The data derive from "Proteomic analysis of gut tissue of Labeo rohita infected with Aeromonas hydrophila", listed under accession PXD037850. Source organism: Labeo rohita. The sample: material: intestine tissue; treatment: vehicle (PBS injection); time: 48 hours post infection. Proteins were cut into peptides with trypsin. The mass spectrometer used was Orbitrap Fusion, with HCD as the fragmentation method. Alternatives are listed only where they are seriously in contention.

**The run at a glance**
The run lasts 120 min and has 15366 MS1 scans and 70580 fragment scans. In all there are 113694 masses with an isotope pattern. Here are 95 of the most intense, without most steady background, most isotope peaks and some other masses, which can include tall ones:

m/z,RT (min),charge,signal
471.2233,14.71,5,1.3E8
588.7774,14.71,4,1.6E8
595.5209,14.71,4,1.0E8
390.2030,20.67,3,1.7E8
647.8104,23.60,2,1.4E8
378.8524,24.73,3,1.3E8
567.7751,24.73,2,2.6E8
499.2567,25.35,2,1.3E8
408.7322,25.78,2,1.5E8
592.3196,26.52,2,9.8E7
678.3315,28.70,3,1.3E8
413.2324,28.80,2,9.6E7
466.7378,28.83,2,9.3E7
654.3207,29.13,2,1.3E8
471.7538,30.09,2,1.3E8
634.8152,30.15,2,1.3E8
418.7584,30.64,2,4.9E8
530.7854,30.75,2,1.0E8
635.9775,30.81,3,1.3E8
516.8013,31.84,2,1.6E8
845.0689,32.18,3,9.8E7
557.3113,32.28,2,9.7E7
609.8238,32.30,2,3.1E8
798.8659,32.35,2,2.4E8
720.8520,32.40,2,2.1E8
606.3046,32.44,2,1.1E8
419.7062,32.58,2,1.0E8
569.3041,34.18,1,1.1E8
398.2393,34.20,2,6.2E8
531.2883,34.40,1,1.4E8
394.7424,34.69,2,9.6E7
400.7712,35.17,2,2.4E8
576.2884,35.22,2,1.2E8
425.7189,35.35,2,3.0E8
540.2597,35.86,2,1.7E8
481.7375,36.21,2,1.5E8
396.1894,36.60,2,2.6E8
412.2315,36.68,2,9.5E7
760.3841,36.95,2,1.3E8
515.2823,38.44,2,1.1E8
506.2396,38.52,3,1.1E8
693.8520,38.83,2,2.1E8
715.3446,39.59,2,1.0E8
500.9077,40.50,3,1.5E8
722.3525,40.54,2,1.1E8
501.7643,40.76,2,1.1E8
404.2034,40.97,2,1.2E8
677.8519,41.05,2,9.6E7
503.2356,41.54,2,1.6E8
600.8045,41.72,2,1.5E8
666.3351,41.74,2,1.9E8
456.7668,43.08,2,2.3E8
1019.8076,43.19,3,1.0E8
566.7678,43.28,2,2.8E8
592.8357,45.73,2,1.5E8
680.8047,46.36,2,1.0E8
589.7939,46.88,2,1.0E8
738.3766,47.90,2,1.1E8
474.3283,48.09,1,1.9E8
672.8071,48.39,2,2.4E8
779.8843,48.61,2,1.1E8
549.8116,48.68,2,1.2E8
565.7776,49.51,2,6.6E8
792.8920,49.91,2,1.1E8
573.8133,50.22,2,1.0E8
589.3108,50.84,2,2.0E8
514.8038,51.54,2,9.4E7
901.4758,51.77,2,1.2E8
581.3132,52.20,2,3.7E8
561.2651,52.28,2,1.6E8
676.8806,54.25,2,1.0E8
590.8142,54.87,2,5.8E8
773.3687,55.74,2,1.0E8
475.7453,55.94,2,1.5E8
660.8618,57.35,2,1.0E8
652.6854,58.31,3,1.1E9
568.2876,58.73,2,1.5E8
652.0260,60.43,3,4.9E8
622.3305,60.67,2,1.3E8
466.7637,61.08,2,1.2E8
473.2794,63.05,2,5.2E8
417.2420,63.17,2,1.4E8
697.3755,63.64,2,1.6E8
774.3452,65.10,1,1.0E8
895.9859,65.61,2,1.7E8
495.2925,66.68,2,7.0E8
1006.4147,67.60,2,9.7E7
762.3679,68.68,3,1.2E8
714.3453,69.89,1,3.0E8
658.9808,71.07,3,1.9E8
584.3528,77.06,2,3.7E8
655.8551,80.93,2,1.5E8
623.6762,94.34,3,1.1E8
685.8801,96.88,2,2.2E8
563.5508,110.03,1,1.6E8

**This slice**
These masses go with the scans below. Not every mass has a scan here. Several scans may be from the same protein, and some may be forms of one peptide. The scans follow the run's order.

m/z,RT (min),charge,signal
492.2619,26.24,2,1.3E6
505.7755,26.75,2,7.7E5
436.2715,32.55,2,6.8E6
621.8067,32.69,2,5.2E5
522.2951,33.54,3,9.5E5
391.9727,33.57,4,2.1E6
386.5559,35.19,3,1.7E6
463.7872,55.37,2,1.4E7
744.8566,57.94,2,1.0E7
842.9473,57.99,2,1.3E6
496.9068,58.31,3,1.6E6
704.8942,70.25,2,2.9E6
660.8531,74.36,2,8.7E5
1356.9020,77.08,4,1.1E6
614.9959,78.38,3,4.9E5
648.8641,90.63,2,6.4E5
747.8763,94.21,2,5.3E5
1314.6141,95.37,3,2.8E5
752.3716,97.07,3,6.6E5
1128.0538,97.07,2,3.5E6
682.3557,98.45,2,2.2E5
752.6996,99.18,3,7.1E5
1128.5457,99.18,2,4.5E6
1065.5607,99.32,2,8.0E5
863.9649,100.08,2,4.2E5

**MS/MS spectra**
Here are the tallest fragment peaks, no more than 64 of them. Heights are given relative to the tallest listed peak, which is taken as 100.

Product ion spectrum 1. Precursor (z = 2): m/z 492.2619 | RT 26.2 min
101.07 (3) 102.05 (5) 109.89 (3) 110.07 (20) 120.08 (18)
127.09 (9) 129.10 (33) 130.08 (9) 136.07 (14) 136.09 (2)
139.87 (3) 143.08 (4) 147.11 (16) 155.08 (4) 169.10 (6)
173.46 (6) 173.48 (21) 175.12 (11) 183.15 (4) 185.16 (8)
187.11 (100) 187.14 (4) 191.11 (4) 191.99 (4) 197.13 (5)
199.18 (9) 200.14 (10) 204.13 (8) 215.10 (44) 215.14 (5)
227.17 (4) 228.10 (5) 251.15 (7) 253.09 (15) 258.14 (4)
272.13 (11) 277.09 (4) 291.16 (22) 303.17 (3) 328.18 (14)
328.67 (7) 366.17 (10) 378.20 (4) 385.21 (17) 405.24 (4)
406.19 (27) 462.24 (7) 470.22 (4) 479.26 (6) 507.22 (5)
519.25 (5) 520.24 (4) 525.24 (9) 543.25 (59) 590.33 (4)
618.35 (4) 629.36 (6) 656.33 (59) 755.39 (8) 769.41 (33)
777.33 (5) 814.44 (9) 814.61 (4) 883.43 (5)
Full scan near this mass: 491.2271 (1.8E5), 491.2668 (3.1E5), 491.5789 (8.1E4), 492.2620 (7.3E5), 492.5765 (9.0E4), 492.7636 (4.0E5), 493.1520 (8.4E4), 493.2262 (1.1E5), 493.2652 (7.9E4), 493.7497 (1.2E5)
Candidates:
* DVIIHDSGK [99%]
Source protein: DEP domain-containing protein 7 (H4Q32_018688, A0ABQ8LCX1)
Labelled peaks:
110.07,immonium H
129.10,y1-H2O
130.08,y1-NH3
147.11,y1
187.11,a2
199.18,int II-CO
204.13,y2
215.10,b2
227.17,int II
251.15,int IH
253.09,int HD
272.13,y5^2
291.16,y3
328.18,b3
328.67,y6^2
366.17,int IHD
385.21,y7^2
406.19,y4
479.26,int IIHD
525.24,y5-H2O
543.25,y5
656.33,y6
769.41,y7

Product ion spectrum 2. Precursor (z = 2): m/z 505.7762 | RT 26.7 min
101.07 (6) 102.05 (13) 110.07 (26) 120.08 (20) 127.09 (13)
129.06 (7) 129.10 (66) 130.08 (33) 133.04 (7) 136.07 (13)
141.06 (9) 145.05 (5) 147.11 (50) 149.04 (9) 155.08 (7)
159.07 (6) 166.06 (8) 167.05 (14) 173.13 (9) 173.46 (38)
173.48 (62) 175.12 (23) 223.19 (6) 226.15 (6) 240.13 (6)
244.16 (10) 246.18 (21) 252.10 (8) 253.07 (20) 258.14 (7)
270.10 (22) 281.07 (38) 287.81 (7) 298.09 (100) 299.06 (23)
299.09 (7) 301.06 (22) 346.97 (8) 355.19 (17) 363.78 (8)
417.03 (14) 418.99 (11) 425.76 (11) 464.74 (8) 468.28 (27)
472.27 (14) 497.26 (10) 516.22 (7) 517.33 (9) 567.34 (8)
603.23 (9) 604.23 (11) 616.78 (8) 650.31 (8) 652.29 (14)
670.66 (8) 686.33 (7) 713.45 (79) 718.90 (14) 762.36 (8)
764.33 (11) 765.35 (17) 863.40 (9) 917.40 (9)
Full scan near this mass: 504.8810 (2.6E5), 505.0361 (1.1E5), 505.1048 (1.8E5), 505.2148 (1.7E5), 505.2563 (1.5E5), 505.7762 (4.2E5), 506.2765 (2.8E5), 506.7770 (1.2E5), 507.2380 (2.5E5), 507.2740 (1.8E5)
Candidates:
* C(+57.02)HPVSALVK [95%]
Source protein: L-lactate dehydrogenase (ROHU_012707, A0A498LAU6)
Labelled peaks:
110.07,immonium H
129.10,y1-H2O
130.08,y1-NH3
133.04,a1
147.11,y1
240.13,int VSA-H2O
246.18,y2
258.14,int VSA
270.10,a2
298.09,b2
355.19,int PVSA
425.76,y8^2
468.28,int PVSAL
497.26,precursor-NH3^2
517.33,y5
652.29,b6
713.45,y7

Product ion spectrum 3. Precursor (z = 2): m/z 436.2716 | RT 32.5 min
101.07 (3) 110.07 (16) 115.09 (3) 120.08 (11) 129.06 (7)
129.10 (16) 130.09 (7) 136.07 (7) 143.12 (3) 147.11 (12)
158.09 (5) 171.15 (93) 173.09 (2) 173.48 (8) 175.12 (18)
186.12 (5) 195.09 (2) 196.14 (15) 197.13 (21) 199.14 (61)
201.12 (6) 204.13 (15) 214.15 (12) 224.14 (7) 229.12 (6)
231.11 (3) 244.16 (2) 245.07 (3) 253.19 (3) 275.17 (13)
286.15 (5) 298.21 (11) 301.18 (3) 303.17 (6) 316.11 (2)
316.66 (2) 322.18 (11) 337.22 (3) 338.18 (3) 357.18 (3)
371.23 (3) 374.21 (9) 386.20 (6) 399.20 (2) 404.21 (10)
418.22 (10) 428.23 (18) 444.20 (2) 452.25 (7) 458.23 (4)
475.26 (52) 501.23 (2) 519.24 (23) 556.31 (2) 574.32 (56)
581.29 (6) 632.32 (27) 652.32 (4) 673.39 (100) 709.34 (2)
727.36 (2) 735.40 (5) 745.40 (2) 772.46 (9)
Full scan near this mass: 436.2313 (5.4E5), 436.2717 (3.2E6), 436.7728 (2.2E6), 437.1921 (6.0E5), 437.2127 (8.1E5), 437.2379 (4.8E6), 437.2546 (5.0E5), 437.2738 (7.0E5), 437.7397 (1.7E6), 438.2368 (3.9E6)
Candidates:
* VVVVTAGAR [99%]
Source protein: L-lactate dehydrogenase (ROHU_012707, A0A498LAU6)
Labelled peaks:
101.07,int AG-CO
129.06,int AG
158.09,y1-NH3
171.15,a2
173.09,int TA
175.12,y1
199.14,b2
201.12,int VT
286.15,y3-NH3
298.21,b3
303.17,y3
357.18,y4-NH3
371.23,int VVTA
374.21,y4
458.23,y5-NH3
475.26,y5
574.32,y6
673.39,y7
772.46,y8
Likely interfering peptide: QILDEAGK (2+), giving y1 147.11, y2 204.13, y3 275.17, y4 404.21, y5 519.24, y6 632.32, y7 745.40

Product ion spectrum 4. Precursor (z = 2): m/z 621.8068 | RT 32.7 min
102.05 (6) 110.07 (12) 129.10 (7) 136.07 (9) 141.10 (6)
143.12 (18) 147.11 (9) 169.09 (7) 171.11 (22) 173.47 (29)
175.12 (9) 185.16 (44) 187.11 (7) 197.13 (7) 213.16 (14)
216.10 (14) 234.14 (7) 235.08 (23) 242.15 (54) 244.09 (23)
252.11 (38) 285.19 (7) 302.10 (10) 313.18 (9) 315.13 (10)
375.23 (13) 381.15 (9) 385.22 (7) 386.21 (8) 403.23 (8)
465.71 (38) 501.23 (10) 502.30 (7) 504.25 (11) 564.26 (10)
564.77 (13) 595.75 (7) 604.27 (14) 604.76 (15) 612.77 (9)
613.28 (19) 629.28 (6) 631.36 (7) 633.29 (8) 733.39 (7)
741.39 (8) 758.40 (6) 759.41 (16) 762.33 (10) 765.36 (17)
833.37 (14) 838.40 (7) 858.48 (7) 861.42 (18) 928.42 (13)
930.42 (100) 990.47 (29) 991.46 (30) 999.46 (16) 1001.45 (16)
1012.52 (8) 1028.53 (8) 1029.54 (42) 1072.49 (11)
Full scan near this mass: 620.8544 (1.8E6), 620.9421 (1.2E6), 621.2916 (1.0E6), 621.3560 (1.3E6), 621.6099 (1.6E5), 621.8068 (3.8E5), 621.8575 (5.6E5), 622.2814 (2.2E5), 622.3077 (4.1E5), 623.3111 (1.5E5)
Candidates:
* GIAAPAEEAGGGSR [99%]
Source protein: U1 small nuclear ribonucleoprotein 70 kDa (H4Q32_010102, A0ABQ8MTV7)
Labelled peaks:
102.05,immonium E
143.12,a2
171.11,b2
175.12,y1
242.15,b3
285.19,a4
313.18,b4
315.13,int EAGG
465.71,y10^2
501.23,y11^2
504.25,y6
633.29,y7
762.33,y8
833.37,y9
930.42,y10
1001.45,y11
1072.49,y12

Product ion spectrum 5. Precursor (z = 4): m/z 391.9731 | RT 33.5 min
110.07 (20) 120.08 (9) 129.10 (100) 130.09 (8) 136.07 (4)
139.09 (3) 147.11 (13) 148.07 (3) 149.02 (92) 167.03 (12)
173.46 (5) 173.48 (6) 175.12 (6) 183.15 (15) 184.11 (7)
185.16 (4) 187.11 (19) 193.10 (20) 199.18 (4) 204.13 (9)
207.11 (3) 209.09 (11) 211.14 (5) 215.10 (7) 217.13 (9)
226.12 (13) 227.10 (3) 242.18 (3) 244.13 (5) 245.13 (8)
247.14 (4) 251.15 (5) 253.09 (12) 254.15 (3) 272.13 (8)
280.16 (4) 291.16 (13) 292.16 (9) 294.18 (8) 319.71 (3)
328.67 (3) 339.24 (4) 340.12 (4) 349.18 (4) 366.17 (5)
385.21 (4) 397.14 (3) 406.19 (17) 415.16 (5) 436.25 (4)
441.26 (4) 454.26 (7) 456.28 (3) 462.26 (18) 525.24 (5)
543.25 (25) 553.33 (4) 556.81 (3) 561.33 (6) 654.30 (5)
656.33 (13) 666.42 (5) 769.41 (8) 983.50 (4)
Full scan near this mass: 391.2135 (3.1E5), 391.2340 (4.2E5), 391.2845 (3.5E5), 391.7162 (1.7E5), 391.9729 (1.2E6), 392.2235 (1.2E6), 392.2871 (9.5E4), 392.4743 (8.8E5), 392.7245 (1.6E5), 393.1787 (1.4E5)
Relative to scan 1, the neutral mass is about 581.35 Da heavier. Shared peaks include scan 1's y3, y4, y5, y5^2, y6, y6^2, y7 and y7^2.
Candidates:
* DKPLKDVIIHDSGK [99%]
Source protein: DEP domain-containing protein 7 (H4Q32_018688, A0ABQ8LCX1)
Labelled peaks:
110.07,immonium H
129.10,y1-H2O
130.09,y1-NH3
147.11,y1
187.11,y2-NH3
204.13,y2
226.12,b2-H2O
227.10,b2-NH3
244.13,b2
272.13,y5^2
291.16,y3
328.67,y6^2
339.24,int KPL
340.12,int HDS
366.17,int IHD
385.21,y7^2
397.14,int HDSG
406.19,y4
436.25,b4-H2O
454.26,b4
456.28,int LKDV
525.24,y5-H2O
543.25,y5
553.33,int PLKDV
656.33,y6
666.42,int PLKDVI
769.41,y7
983.50,y9

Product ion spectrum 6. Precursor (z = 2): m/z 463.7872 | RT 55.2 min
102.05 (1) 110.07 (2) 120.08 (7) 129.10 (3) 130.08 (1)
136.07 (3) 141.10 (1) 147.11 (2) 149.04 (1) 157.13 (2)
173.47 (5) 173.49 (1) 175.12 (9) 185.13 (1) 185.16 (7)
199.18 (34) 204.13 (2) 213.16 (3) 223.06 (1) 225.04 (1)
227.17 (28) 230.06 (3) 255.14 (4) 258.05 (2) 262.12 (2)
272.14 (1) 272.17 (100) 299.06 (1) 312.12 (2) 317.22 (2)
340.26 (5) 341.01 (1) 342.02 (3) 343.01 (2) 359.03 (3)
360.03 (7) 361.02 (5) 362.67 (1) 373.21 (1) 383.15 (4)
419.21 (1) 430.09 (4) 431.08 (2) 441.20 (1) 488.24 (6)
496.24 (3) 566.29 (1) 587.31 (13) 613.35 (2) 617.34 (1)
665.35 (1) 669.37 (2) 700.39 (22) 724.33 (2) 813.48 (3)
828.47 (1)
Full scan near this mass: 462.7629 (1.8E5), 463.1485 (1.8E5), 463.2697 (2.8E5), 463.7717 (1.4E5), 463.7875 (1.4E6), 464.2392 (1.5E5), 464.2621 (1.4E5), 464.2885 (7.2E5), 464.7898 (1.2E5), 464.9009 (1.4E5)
Candidates:
* ILSDLIPR [40%]
Source protein: cyclin-dependent kinase (ROHU_011915, A0A498LGR8), if the peptide is right
Labelled peaks:
175.12,y1
199.18,a2
227.17,b2
255.14,y2-NH3
272.17,y2
700.39,y6
813.48,y7

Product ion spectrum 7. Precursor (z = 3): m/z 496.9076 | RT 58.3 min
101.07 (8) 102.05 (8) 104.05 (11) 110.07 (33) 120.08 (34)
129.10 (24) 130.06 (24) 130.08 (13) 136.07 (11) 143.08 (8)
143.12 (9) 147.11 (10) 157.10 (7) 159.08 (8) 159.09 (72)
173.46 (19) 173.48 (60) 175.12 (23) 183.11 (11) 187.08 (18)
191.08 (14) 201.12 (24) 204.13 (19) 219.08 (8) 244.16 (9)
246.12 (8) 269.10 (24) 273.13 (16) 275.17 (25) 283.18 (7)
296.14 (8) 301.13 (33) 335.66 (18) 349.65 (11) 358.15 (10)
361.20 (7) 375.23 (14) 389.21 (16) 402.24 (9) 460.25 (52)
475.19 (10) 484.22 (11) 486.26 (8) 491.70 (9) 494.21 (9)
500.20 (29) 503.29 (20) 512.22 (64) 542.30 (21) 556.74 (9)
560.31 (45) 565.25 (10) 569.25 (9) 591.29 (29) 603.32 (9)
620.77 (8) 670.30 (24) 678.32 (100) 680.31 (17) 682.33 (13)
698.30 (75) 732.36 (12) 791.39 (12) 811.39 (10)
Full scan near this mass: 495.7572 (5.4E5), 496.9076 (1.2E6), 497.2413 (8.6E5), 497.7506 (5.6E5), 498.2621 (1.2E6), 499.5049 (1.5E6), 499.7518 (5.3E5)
Candidates:
* HYGPGWLSMANAGK [99%]
Source protein: DEP domain-containing protein 7 (H4Q32_018688, A0ABQ8LCX1)
Labelled peaks:
104.05,immonium M
110.07,immonium H
129.10,y1-H2O
130.08,y1-NH3
136.07,immonium Y
147.11,y1
159.09,immonium W
183.11,int LS-H2O
191.08,int SM-CO
201.12,int LS
204.13,y2
219.08,int SM
273.13,a2
275.17,y3
296.14,y6^2
301.13,b2
349.65,b6^2
358.15,b3
389.21,y4
460.25,y5
484.22,a5
494.21,b5-H2O
512.22,b5
591.29,y6
670.30,a6
678.32,y7
698.30,b6
811.39,b7

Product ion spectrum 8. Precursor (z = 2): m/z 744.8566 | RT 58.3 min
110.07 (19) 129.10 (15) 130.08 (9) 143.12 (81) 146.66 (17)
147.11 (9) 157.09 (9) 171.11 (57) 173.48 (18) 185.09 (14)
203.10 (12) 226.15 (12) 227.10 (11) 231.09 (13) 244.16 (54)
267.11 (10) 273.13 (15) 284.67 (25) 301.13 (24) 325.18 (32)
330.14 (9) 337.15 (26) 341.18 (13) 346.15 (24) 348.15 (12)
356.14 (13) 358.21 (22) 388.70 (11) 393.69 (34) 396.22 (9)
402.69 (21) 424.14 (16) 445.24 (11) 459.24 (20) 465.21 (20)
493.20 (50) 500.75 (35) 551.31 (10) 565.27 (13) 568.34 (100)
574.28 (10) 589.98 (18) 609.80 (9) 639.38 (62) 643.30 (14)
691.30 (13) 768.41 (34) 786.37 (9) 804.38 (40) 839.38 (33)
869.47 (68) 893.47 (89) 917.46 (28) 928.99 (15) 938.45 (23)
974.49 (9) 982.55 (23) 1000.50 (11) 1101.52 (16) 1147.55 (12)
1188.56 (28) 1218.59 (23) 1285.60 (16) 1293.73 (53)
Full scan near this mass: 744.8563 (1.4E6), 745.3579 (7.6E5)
Candidates:
* HYGPGWLSMANAGK [50%]
Source protein: DEP domain-containing protein 7 (H4Q32_018688, A0ABQ8LCX1), if the peptide is right
Labelled peaks:
110.07,immonium H
129.10,y1-H2O
130.08,y1-NH3
147.11,y1
273.13,a2
301.13,b2
643.30,b12^2
1188.56,y12
1285.60,b12

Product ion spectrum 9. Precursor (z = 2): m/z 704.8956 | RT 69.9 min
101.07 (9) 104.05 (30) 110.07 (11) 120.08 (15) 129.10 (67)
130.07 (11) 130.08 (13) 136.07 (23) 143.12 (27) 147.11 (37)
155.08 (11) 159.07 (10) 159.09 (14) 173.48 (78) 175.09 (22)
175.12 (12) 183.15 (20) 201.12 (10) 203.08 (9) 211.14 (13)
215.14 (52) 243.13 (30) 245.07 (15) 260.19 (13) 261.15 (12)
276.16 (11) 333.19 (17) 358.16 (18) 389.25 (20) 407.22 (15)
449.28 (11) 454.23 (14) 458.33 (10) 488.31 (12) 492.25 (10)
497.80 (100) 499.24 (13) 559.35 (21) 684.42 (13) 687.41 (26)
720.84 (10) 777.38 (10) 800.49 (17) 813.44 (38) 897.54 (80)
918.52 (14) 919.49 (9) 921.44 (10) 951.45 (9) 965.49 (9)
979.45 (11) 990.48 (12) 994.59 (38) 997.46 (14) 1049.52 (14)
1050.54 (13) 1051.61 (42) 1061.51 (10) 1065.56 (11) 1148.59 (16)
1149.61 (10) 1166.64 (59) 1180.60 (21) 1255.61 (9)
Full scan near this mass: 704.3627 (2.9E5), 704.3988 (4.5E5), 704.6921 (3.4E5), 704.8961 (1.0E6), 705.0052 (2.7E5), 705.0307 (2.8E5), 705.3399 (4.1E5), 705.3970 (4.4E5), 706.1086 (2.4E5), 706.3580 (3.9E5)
Candidates:
* LEDGPPLQAVLTR [99%]
Source protein: Pyruvate dehydrogenase E1 component subunit alpha (ROHU_016499, A0A498NJF9)
Labelled peaks:
101.07,immonium Q
155.08,int GP
175.12,y1
183.15,int PL-CO
211.14,int PL
215.14,a2
243.13,b2
245.07,int ED
276.16,y2
358.16,b3
389.25,y3
449.28,y8^2
488.31,y4
497.80,y9^2
559.35,y5
687.41,y6
800.49,y7
897.54,y8
994.59,y9
1051.61,y10
1149.61,y11-NH3
1166.64,y11

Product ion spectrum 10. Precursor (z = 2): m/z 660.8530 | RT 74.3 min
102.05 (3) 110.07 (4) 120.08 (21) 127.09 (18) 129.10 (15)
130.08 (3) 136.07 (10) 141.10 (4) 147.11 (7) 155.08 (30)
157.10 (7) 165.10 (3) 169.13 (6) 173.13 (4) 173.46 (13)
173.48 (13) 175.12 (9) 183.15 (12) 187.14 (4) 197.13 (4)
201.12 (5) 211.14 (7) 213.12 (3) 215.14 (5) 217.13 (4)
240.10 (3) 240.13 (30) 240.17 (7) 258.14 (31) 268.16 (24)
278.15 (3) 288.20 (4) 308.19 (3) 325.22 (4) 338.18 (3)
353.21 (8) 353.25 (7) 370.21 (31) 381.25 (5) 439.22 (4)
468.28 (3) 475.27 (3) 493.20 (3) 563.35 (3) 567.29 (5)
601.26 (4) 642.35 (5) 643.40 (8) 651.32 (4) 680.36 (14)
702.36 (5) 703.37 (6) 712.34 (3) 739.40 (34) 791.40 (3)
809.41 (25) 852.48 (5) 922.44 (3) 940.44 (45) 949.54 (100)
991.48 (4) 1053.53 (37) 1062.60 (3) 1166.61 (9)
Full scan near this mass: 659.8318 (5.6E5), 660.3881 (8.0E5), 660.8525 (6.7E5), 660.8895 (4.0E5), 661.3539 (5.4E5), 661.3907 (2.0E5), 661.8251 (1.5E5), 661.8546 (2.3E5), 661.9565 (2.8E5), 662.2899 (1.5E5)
Candidates:
* GPILMELQTYR [70%]
* GPIIMELQTYR [30%]
I/L variants: identical fragment masses.
Source protein: Pyruvate dehydrogenase E1 component subunit alpha (ROHU_016499, A0A498NJF9)
Labelled peaks (best match):
102.05,immonium E
127.09,a2
136.07,immonium Y
155.08,b2
175.12,y1
240.17,a3
268.16,b3
338.18,y2
353.25,a4
381.25,b4
439.22,y3
567.29,y4
680.36,y5
791.40,y6-H2O
809.41,y6
922.44,y7-H2O
940.44,y7
1053.53,y8
1166.61,y9
Likely interfering peptide: GVTLPLPPAGELR (2+), giving b2 157.10, b3 258.14, y2 288.20, b5 468.28, y6 642.35, y7 739.40, y8 852.48, y9 949.54

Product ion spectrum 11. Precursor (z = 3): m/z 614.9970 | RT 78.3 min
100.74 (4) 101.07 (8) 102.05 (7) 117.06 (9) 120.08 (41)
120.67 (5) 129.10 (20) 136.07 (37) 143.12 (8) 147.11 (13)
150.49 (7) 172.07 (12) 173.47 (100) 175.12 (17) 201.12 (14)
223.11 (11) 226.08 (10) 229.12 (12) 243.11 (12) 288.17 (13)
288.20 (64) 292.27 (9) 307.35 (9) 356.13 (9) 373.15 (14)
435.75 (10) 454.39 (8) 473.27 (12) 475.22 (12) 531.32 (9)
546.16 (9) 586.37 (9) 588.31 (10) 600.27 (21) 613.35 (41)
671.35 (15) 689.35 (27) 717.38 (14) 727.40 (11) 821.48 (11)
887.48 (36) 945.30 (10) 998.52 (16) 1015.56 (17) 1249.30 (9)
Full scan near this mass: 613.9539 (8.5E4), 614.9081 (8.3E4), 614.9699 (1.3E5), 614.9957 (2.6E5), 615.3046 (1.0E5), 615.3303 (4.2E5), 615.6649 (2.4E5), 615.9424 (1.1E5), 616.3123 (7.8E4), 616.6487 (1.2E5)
Candidates:
* QNFIDPLQGLADKDLR [99%]
Source protein: Endophilin-A2 (ROHU_014878, A0A498NS04)
Labelled peaks:
101.07,a1
120.08,immonium F
175.12,y1
201.12,int ID-CO
226.08,b2-NH3
229.12,int ID
243.11,b2
288.20,y2
373.15,b3-NH3
531.32,y4
600.27,b5-H2O
613.35,y11^2
717.38,y6
727.40,y13^2
887.48,y8
998.52,y9-NH3
1015.56,y9

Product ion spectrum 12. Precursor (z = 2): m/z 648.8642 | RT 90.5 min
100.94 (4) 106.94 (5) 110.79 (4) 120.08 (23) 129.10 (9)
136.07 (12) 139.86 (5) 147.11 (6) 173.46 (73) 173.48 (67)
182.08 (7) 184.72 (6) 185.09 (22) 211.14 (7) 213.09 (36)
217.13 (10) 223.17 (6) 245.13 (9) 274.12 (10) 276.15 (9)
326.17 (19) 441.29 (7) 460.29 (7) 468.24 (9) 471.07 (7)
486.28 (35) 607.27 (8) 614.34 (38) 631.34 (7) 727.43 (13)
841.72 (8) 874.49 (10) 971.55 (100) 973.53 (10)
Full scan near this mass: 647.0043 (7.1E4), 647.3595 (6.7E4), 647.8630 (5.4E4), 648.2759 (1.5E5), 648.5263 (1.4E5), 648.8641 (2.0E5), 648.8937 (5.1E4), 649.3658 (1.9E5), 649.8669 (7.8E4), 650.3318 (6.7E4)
Candidates:
* DPIPFLPQLEK [99%]
Source protein: U1 small nuclear ribonucleoprotein 70 kDa (H4Q32_010102, A0ABQ8MTV7)
Labelled peaks:
120.08,immonium F
129.10,y1-H2O
147.11,y1
185.09,a2
213.09,b2
217.13,int PF-CO
245.13,int PF
276.15,y2
326.17,b3
468.24,int PQLE
486.28,y8^2
614.34,y5
727.43,y6
874.49,y7
971.55,y8

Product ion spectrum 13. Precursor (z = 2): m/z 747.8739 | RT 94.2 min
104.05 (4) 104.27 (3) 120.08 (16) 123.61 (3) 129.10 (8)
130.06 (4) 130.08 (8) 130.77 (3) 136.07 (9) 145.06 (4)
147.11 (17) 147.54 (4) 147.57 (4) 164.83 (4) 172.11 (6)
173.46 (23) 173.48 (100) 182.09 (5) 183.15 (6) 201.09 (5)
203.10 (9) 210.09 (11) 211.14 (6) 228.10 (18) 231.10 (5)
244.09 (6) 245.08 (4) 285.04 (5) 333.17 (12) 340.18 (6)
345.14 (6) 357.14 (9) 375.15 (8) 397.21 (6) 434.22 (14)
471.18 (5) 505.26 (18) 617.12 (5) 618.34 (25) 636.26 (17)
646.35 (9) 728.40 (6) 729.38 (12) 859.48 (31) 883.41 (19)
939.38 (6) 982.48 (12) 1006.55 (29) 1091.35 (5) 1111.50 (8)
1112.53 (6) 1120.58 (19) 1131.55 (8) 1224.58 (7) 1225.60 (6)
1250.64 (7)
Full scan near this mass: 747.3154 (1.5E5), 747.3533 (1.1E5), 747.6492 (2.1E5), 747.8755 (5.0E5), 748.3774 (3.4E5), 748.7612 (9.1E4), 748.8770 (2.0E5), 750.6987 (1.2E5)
Candidates:
* (+43.01)-TTENFLQLATGEK [90%]
Source protein: DEP domain-containing protein 7 (H4Q32_018688, A0ABQ8LCX1)
Labelled peaks:
120.08,immonium F
129.10,y1-H2O
130.08,y1-NH3
145.06,b1
147.11,y1
203.10,int TE-CO
228.10,b2-H2O
231.10,int TE
244.09,int EN
333.17,y3
345.14,int TEN
357.14,b3-H2O
375.15,b3
434.22,y4
471.18,b4-H2O
505.26,y5
618.34,y6
636.26,b5
729.38,y7-NH3
859.48,y8
1006.55,y9
1120.58,y10

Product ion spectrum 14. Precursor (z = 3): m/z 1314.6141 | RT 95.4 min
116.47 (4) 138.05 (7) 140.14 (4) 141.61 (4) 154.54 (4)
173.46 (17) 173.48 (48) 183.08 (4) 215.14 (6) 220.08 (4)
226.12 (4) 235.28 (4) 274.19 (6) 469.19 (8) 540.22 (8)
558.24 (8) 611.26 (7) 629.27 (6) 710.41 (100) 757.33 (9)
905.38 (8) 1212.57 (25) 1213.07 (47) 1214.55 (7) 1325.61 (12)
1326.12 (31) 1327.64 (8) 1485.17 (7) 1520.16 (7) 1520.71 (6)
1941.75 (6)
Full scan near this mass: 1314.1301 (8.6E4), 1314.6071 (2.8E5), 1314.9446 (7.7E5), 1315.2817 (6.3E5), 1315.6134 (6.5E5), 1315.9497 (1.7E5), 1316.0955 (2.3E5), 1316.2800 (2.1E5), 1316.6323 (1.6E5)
Candidates:
* EIEDAAQFATTDPEPPLDDLC(+57.02)NHIFYNDPPLEVR [60%]
Source protein: Pyruvate dehydrogenase E1 component subunit alpha (ROHU_016499, A0A498NJF9), if the peptide is right
Labelled peaks:
215.14,a2
274.19,y2
469.19,b4-H2O
540.22,b5-H2O
558.24,b5
611.26,b6-H2O
629.27,b6
710.41,y6
757.33,b7
1212.57,y20^2
1213.07,y20^2 M+1
1325.61,y22^2
1326.12,y22^2 M+1

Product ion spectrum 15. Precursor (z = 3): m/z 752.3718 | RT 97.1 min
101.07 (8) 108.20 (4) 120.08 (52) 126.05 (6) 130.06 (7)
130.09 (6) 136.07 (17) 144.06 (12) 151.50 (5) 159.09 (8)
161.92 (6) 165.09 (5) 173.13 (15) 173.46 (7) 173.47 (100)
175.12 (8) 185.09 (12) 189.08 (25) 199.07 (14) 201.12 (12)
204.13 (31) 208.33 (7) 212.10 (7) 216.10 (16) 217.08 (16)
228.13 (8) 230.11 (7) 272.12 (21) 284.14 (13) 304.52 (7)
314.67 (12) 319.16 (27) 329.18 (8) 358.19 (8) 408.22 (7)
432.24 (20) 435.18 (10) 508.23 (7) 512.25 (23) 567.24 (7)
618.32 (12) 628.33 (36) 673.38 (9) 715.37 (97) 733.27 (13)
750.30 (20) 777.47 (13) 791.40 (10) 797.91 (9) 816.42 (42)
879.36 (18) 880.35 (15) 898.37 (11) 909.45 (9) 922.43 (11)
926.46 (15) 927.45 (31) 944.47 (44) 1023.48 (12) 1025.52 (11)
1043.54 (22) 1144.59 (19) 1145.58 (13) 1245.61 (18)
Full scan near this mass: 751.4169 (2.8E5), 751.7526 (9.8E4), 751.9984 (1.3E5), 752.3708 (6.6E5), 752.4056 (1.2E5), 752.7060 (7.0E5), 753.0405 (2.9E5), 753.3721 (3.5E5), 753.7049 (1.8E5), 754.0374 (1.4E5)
Candidates:
* DTNGSQFFITTVQTPWLDGK [99%]
Source protein: DEP domain-containing protein 7 (H4Q32_018688, A0ABQ8LCX1)
Labelled peaks:
101.07,immonium Q
120.08,immonium F
130.09,y1-NH3
159.09,immonium W
173.13,int TV-CO
189.08,a2
199.07,b2-H2O
201.12,int TV
204.13,y2
212.10,int QT-H2O
216.10,int TN
217.08,b2
228.13,int VQ
230.11,int QT
284.14,int PW
319.16,y3
329.18,int TVQ
358.19,y6^2
408.22,int FFI
432.24,y4
512.25,int PWLD
618.32,y5
715.37,y6
733.27,b7-NH3
750.30,b7
816.42,y7
879.36,b8-H2O
926.46,y8-H2O
927.45,y8-NH3
944.47,y8
1025.52,y9-H2O
1043.54,y9
1144.59,y10

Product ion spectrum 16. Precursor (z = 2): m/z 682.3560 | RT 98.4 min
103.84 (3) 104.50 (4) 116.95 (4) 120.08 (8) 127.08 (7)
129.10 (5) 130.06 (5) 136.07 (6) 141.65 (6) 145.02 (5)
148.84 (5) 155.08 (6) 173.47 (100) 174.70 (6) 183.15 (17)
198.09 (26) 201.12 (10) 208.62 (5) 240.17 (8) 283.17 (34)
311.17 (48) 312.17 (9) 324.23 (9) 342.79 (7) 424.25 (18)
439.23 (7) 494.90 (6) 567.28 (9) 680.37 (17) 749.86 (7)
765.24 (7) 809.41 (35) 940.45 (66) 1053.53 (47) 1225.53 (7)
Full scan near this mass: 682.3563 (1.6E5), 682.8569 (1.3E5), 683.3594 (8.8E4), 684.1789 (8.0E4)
Candidates:
* (+43.01)-GPILMELQTYR [90%]
Source protein: Pyruvate dehydrogenase E1 component subunit alpha (ROHU_016499, A0A498NJF9)
Labelled peaks:
136.07,immonium Y
198.09,b2
283.17,a3
311.17,b3
424.25,b4
439.23,y3
567.28,y4
680.37,y5
809.41,y6
940.45,y7
1053.53,y8

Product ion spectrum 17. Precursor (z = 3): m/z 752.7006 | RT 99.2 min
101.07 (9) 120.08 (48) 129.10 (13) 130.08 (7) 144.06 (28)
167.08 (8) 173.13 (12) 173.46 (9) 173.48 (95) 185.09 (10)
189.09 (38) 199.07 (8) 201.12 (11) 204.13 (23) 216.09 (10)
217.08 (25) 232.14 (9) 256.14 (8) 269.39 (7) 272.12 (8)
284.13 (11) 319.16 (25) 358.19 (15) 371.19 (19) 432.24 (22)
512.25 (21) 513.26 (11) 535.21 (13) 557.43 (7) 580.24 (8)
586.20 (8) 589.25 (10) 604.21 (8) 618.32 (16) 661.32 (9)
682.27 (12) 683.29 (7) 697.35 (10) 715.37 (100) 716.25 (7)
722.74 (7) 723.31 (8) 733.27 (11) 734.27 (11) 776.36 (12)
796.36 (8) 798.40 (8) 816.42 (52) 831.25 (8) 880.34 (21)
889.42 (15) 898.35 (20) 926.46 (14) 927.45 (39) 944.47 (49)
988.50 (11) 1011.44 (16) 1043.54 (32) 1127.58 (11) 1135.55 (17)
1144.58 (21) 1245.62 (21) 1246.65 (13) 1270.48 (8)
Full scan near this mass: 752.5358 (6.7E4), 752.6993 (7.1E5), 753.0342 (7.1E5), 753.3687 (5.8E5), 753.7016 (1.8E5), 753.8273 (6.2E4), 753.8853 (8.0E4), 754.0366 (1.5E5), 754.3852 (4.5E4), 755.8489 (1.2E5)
Compared with scan 15, the neutral mass is about 0.99 Da heavier. The peaks in common include scan 15's y4, y5, y6, y6^2, y7, y8, y9 and y10.
Candidates:
* DTN(+0.98)GSQFFITTVQTPWLDGK [90%]
Source protein: DEP domain-containing protein 7 (H4Q32_018688, A0ABQ8LCX1)
Labelled peaks:
101.07,immonium Q
120.08,immonium F
129.10,y1-H2O
130.08,y1-NH3
173.13,int TV-CO
189.09,a2
199.07,b2-H2O
201.12,int TV
204.13,y2
217.08,b2
319.16,y3
358.19,y6^2
432.24,y4
512.25,int PWLD
586.20,b6-H2O
604.21,b6
618.32,y5
715.37,y6
733.27,b7-H2O
734.27,b7-NH3
816.42,y7
880.34,b8-H2O
898.35,b8
926.46,y8-H2O
927.45,y8-NH3
944.47,y8
1011.44,b9
1043.54,y9
1144.58,y10
1245.62,y11

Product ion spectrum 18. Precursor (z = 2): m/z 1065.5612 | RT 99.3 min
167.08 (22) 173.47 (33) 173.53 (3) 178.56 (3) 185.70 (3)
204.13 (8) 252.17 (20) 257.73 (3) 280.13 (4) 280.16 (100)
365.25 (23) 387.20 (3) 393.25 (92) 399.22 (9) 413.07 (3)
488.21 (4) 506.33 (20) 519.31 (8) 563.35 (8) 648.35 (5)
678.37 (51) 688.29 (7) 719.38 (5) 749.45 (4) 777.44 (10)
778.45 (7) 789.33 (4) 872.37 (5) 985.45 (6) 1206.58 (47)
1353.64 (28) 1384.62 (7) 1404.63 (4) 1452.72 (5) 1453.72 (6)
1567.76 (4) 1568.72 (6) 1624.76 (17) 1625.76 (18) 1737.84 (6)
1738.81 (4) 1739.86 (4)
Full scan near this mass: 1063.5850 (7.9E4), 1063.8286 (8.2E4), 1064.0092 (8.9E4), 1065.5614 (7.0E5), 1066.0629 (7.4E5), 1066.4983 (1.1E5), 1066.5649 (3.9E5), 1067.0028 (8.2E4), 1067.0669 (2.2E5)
Candidates: unassigned

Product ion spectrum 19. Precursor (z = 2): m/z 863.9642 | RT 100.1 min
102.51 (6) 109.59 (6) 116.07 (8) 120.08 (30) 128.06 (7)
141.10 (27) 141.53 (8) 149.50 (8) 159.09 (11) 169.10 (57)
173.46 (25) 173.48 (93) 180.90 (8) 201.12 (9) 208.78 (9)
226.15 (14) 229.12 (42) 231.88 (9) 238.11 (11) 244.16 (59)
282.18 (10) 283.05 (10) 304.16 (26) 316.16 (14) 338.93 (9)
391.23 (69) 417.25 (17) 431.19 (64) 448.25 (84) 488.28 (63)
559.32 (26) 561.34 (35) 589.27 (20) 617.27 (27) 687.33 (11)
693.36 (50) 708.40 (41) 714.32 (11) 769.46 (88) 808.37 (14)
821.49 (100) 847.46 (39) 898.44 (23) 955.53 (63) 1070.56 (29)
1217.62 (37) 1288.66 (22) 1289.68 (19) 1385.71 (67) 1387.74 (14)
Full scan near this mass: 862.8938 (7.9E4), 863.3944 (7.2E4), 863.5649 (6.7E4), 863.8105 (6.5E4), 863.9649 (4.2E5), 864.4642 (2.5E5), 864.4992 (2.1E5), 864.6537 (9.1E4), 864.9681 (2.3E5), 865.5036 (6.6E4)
Candidates:
* LDIPAFDWPIAPFPK [99%]
Source protein: 4-aminobutyrate aminotransferase, mitochondrial (ROHU_005689, A0A498NBJ5)
Labelled peaks:
120.08,immonium F
141.10,int PA-CO
159.09,immonium W
169.10,int PA
201.12,a2
226.15,y2-H2O
229.12,b2
244.16,y2
282.18,int IPA
316.16,int PAF
391.23,y3
431.19,int PAFD
488.28,y4
559.32,y5
617.27,int PAFDW
693.36,y12^2
714.32,int PAFDWP
769.46,y7
955.53,y8
1070.56,y9
1217.62,y10
1288.66,y11
1385.71,y12

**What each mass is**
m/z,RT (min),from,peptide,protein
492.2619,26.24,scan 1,DVIIHDSGK,DEP domain-containing protein 7 (A0ABQ8LCX1)
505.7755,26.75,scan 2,C(+57.02)HPVSALVK,L-lactate dehydrogenase (A0A498LAU6)
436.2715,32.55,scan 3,VVVVTAGAR,L-lactate dehydrogenase (A0A498LAU6)
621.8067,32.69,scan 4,GIAAPAEEAGGGSR,U1 small nuclear ribonucleoprotein 70 kDa (A0ABQ8MTV7)
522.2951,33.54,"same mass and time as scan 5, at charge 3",DKPLKDVIIHDSGK,DEP domain-containing protein 7 (A0ABQ8LCX1)
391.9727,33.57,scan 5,DKPLKDVIIHDSGK,DEP domain-containing protein 7 (A0ABQ8LCX1)
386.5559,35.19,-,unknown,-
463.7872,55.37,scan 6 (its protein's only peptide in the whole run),ILSDLIPR (only a guess),"cyclin-dependent kinase (A0A498LGR8), if the peptide is right (rests on one peptide)"
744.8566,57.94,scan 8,HYGPGWLSMANAGK (uncertain),"DEP domain-containing protein 7 (A0ABQ8LCX1), if the peptide is right"
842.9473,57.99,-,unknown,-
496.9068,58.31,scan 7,HYGPGWLSMANAGK,DEP domain-containing protein 7 (A0ABQ8LCX1)
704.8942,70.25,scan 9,LEDGPPLQAVLTR,Pyruvate dehydrogenase E1 component subunit alpha (A0A498NJF9)
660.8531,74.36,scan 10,GPILMELQTYR (I or L uncertain),Pyruvate dehydrogenase E1 component subunit alpha (A0A498NJF9)
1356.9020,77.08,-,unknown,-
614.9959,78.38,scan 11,QNFIDPLQGLADKDLR,Endophilin-A2 (A0A498NS04)
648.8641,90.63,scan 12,DPIPFLPQLEK,U1 small nuclear ribonucleoprotein 70 kDa (A0ABQ8MTV7)
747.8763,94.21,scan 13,(+43.01)-TTENFLQLATGEK,DEP domain-containing protein 7 (A0ABQ8LCX1)
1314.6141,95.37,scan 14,EIEDAAQFATTDPEPPLDDLC(+57.02)NHIFYNDPPLEVR (uncertain),"Pyruvate dehydrogenase E1 component subunit alpha (A0A498NJF9), if the peptide is right"
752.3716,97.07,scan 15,DTNGSQFFITTVQTPWLDGK,DEP domain-containing protein 7 (A0ABQ8LCX1)
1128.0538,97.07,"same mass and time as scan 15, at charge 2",DTNGSQFFITTVQTPWLDGK,DEP domain-containing protein 7 (A0ABQ8LCX1)
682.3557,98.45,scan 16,(+43.01)-GPILMELQTYR,Pyruvate dehydrogenase E1 component subunit alpha (A0A498NJF9)
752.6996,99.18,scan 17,DTN(+0.98)GSQFFITTVQTPWLDGK,DEP domain-containing protein 7 (A0ABQ8LCX1)
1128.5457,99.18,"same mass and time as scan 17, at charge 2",DTN(+0.98)GSQFFITTVQTPWLDGK,DEP domain-containing protein 7 (A0ABQ8LCX1)
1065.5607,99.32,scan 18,unknown,-
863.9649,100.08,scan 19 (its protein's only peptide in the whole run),LDIPAFDWPIAPFPK,"4-aminobutyrate aminotransferase, mitochondrial (A0A498NBJ5) (rests on one peptide)"

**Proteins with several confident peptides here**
- Scans 1, 5, 7, 13, 15 and 17: 5 peptides of DEP domain-containing protein 7 (H4Q32_018688, A0ABQ8LCX1). These scans cover residues 667-679, 727-760 and 786-799 of its 811 residues. Scan 8 may belong here too.
- Scans 2 and 3: 2 peptides of L-lactate dehydrogenase (ROHU_012707, A0A498LAU6). These scans cover residues 111-119 and 290-298 of its 352 residues.
- Scans 4 and 12: 2 peptides of U1 small nuclear ribonucleoprotein 70 kDa (H4Q32_010102, A0ABQ8MTV7). These scans cover residues 17-27 and 234-247 of its 461 residues.
- Scans 9, 10 and 16: 2 peptides of Pyruvate dehydrogenase E1 component subunit alpha (ROHU_016499, A0A498NJF9). These scans cover residues 213-225 and 445-455 of its 557 residues. Scan 14 may belong here too.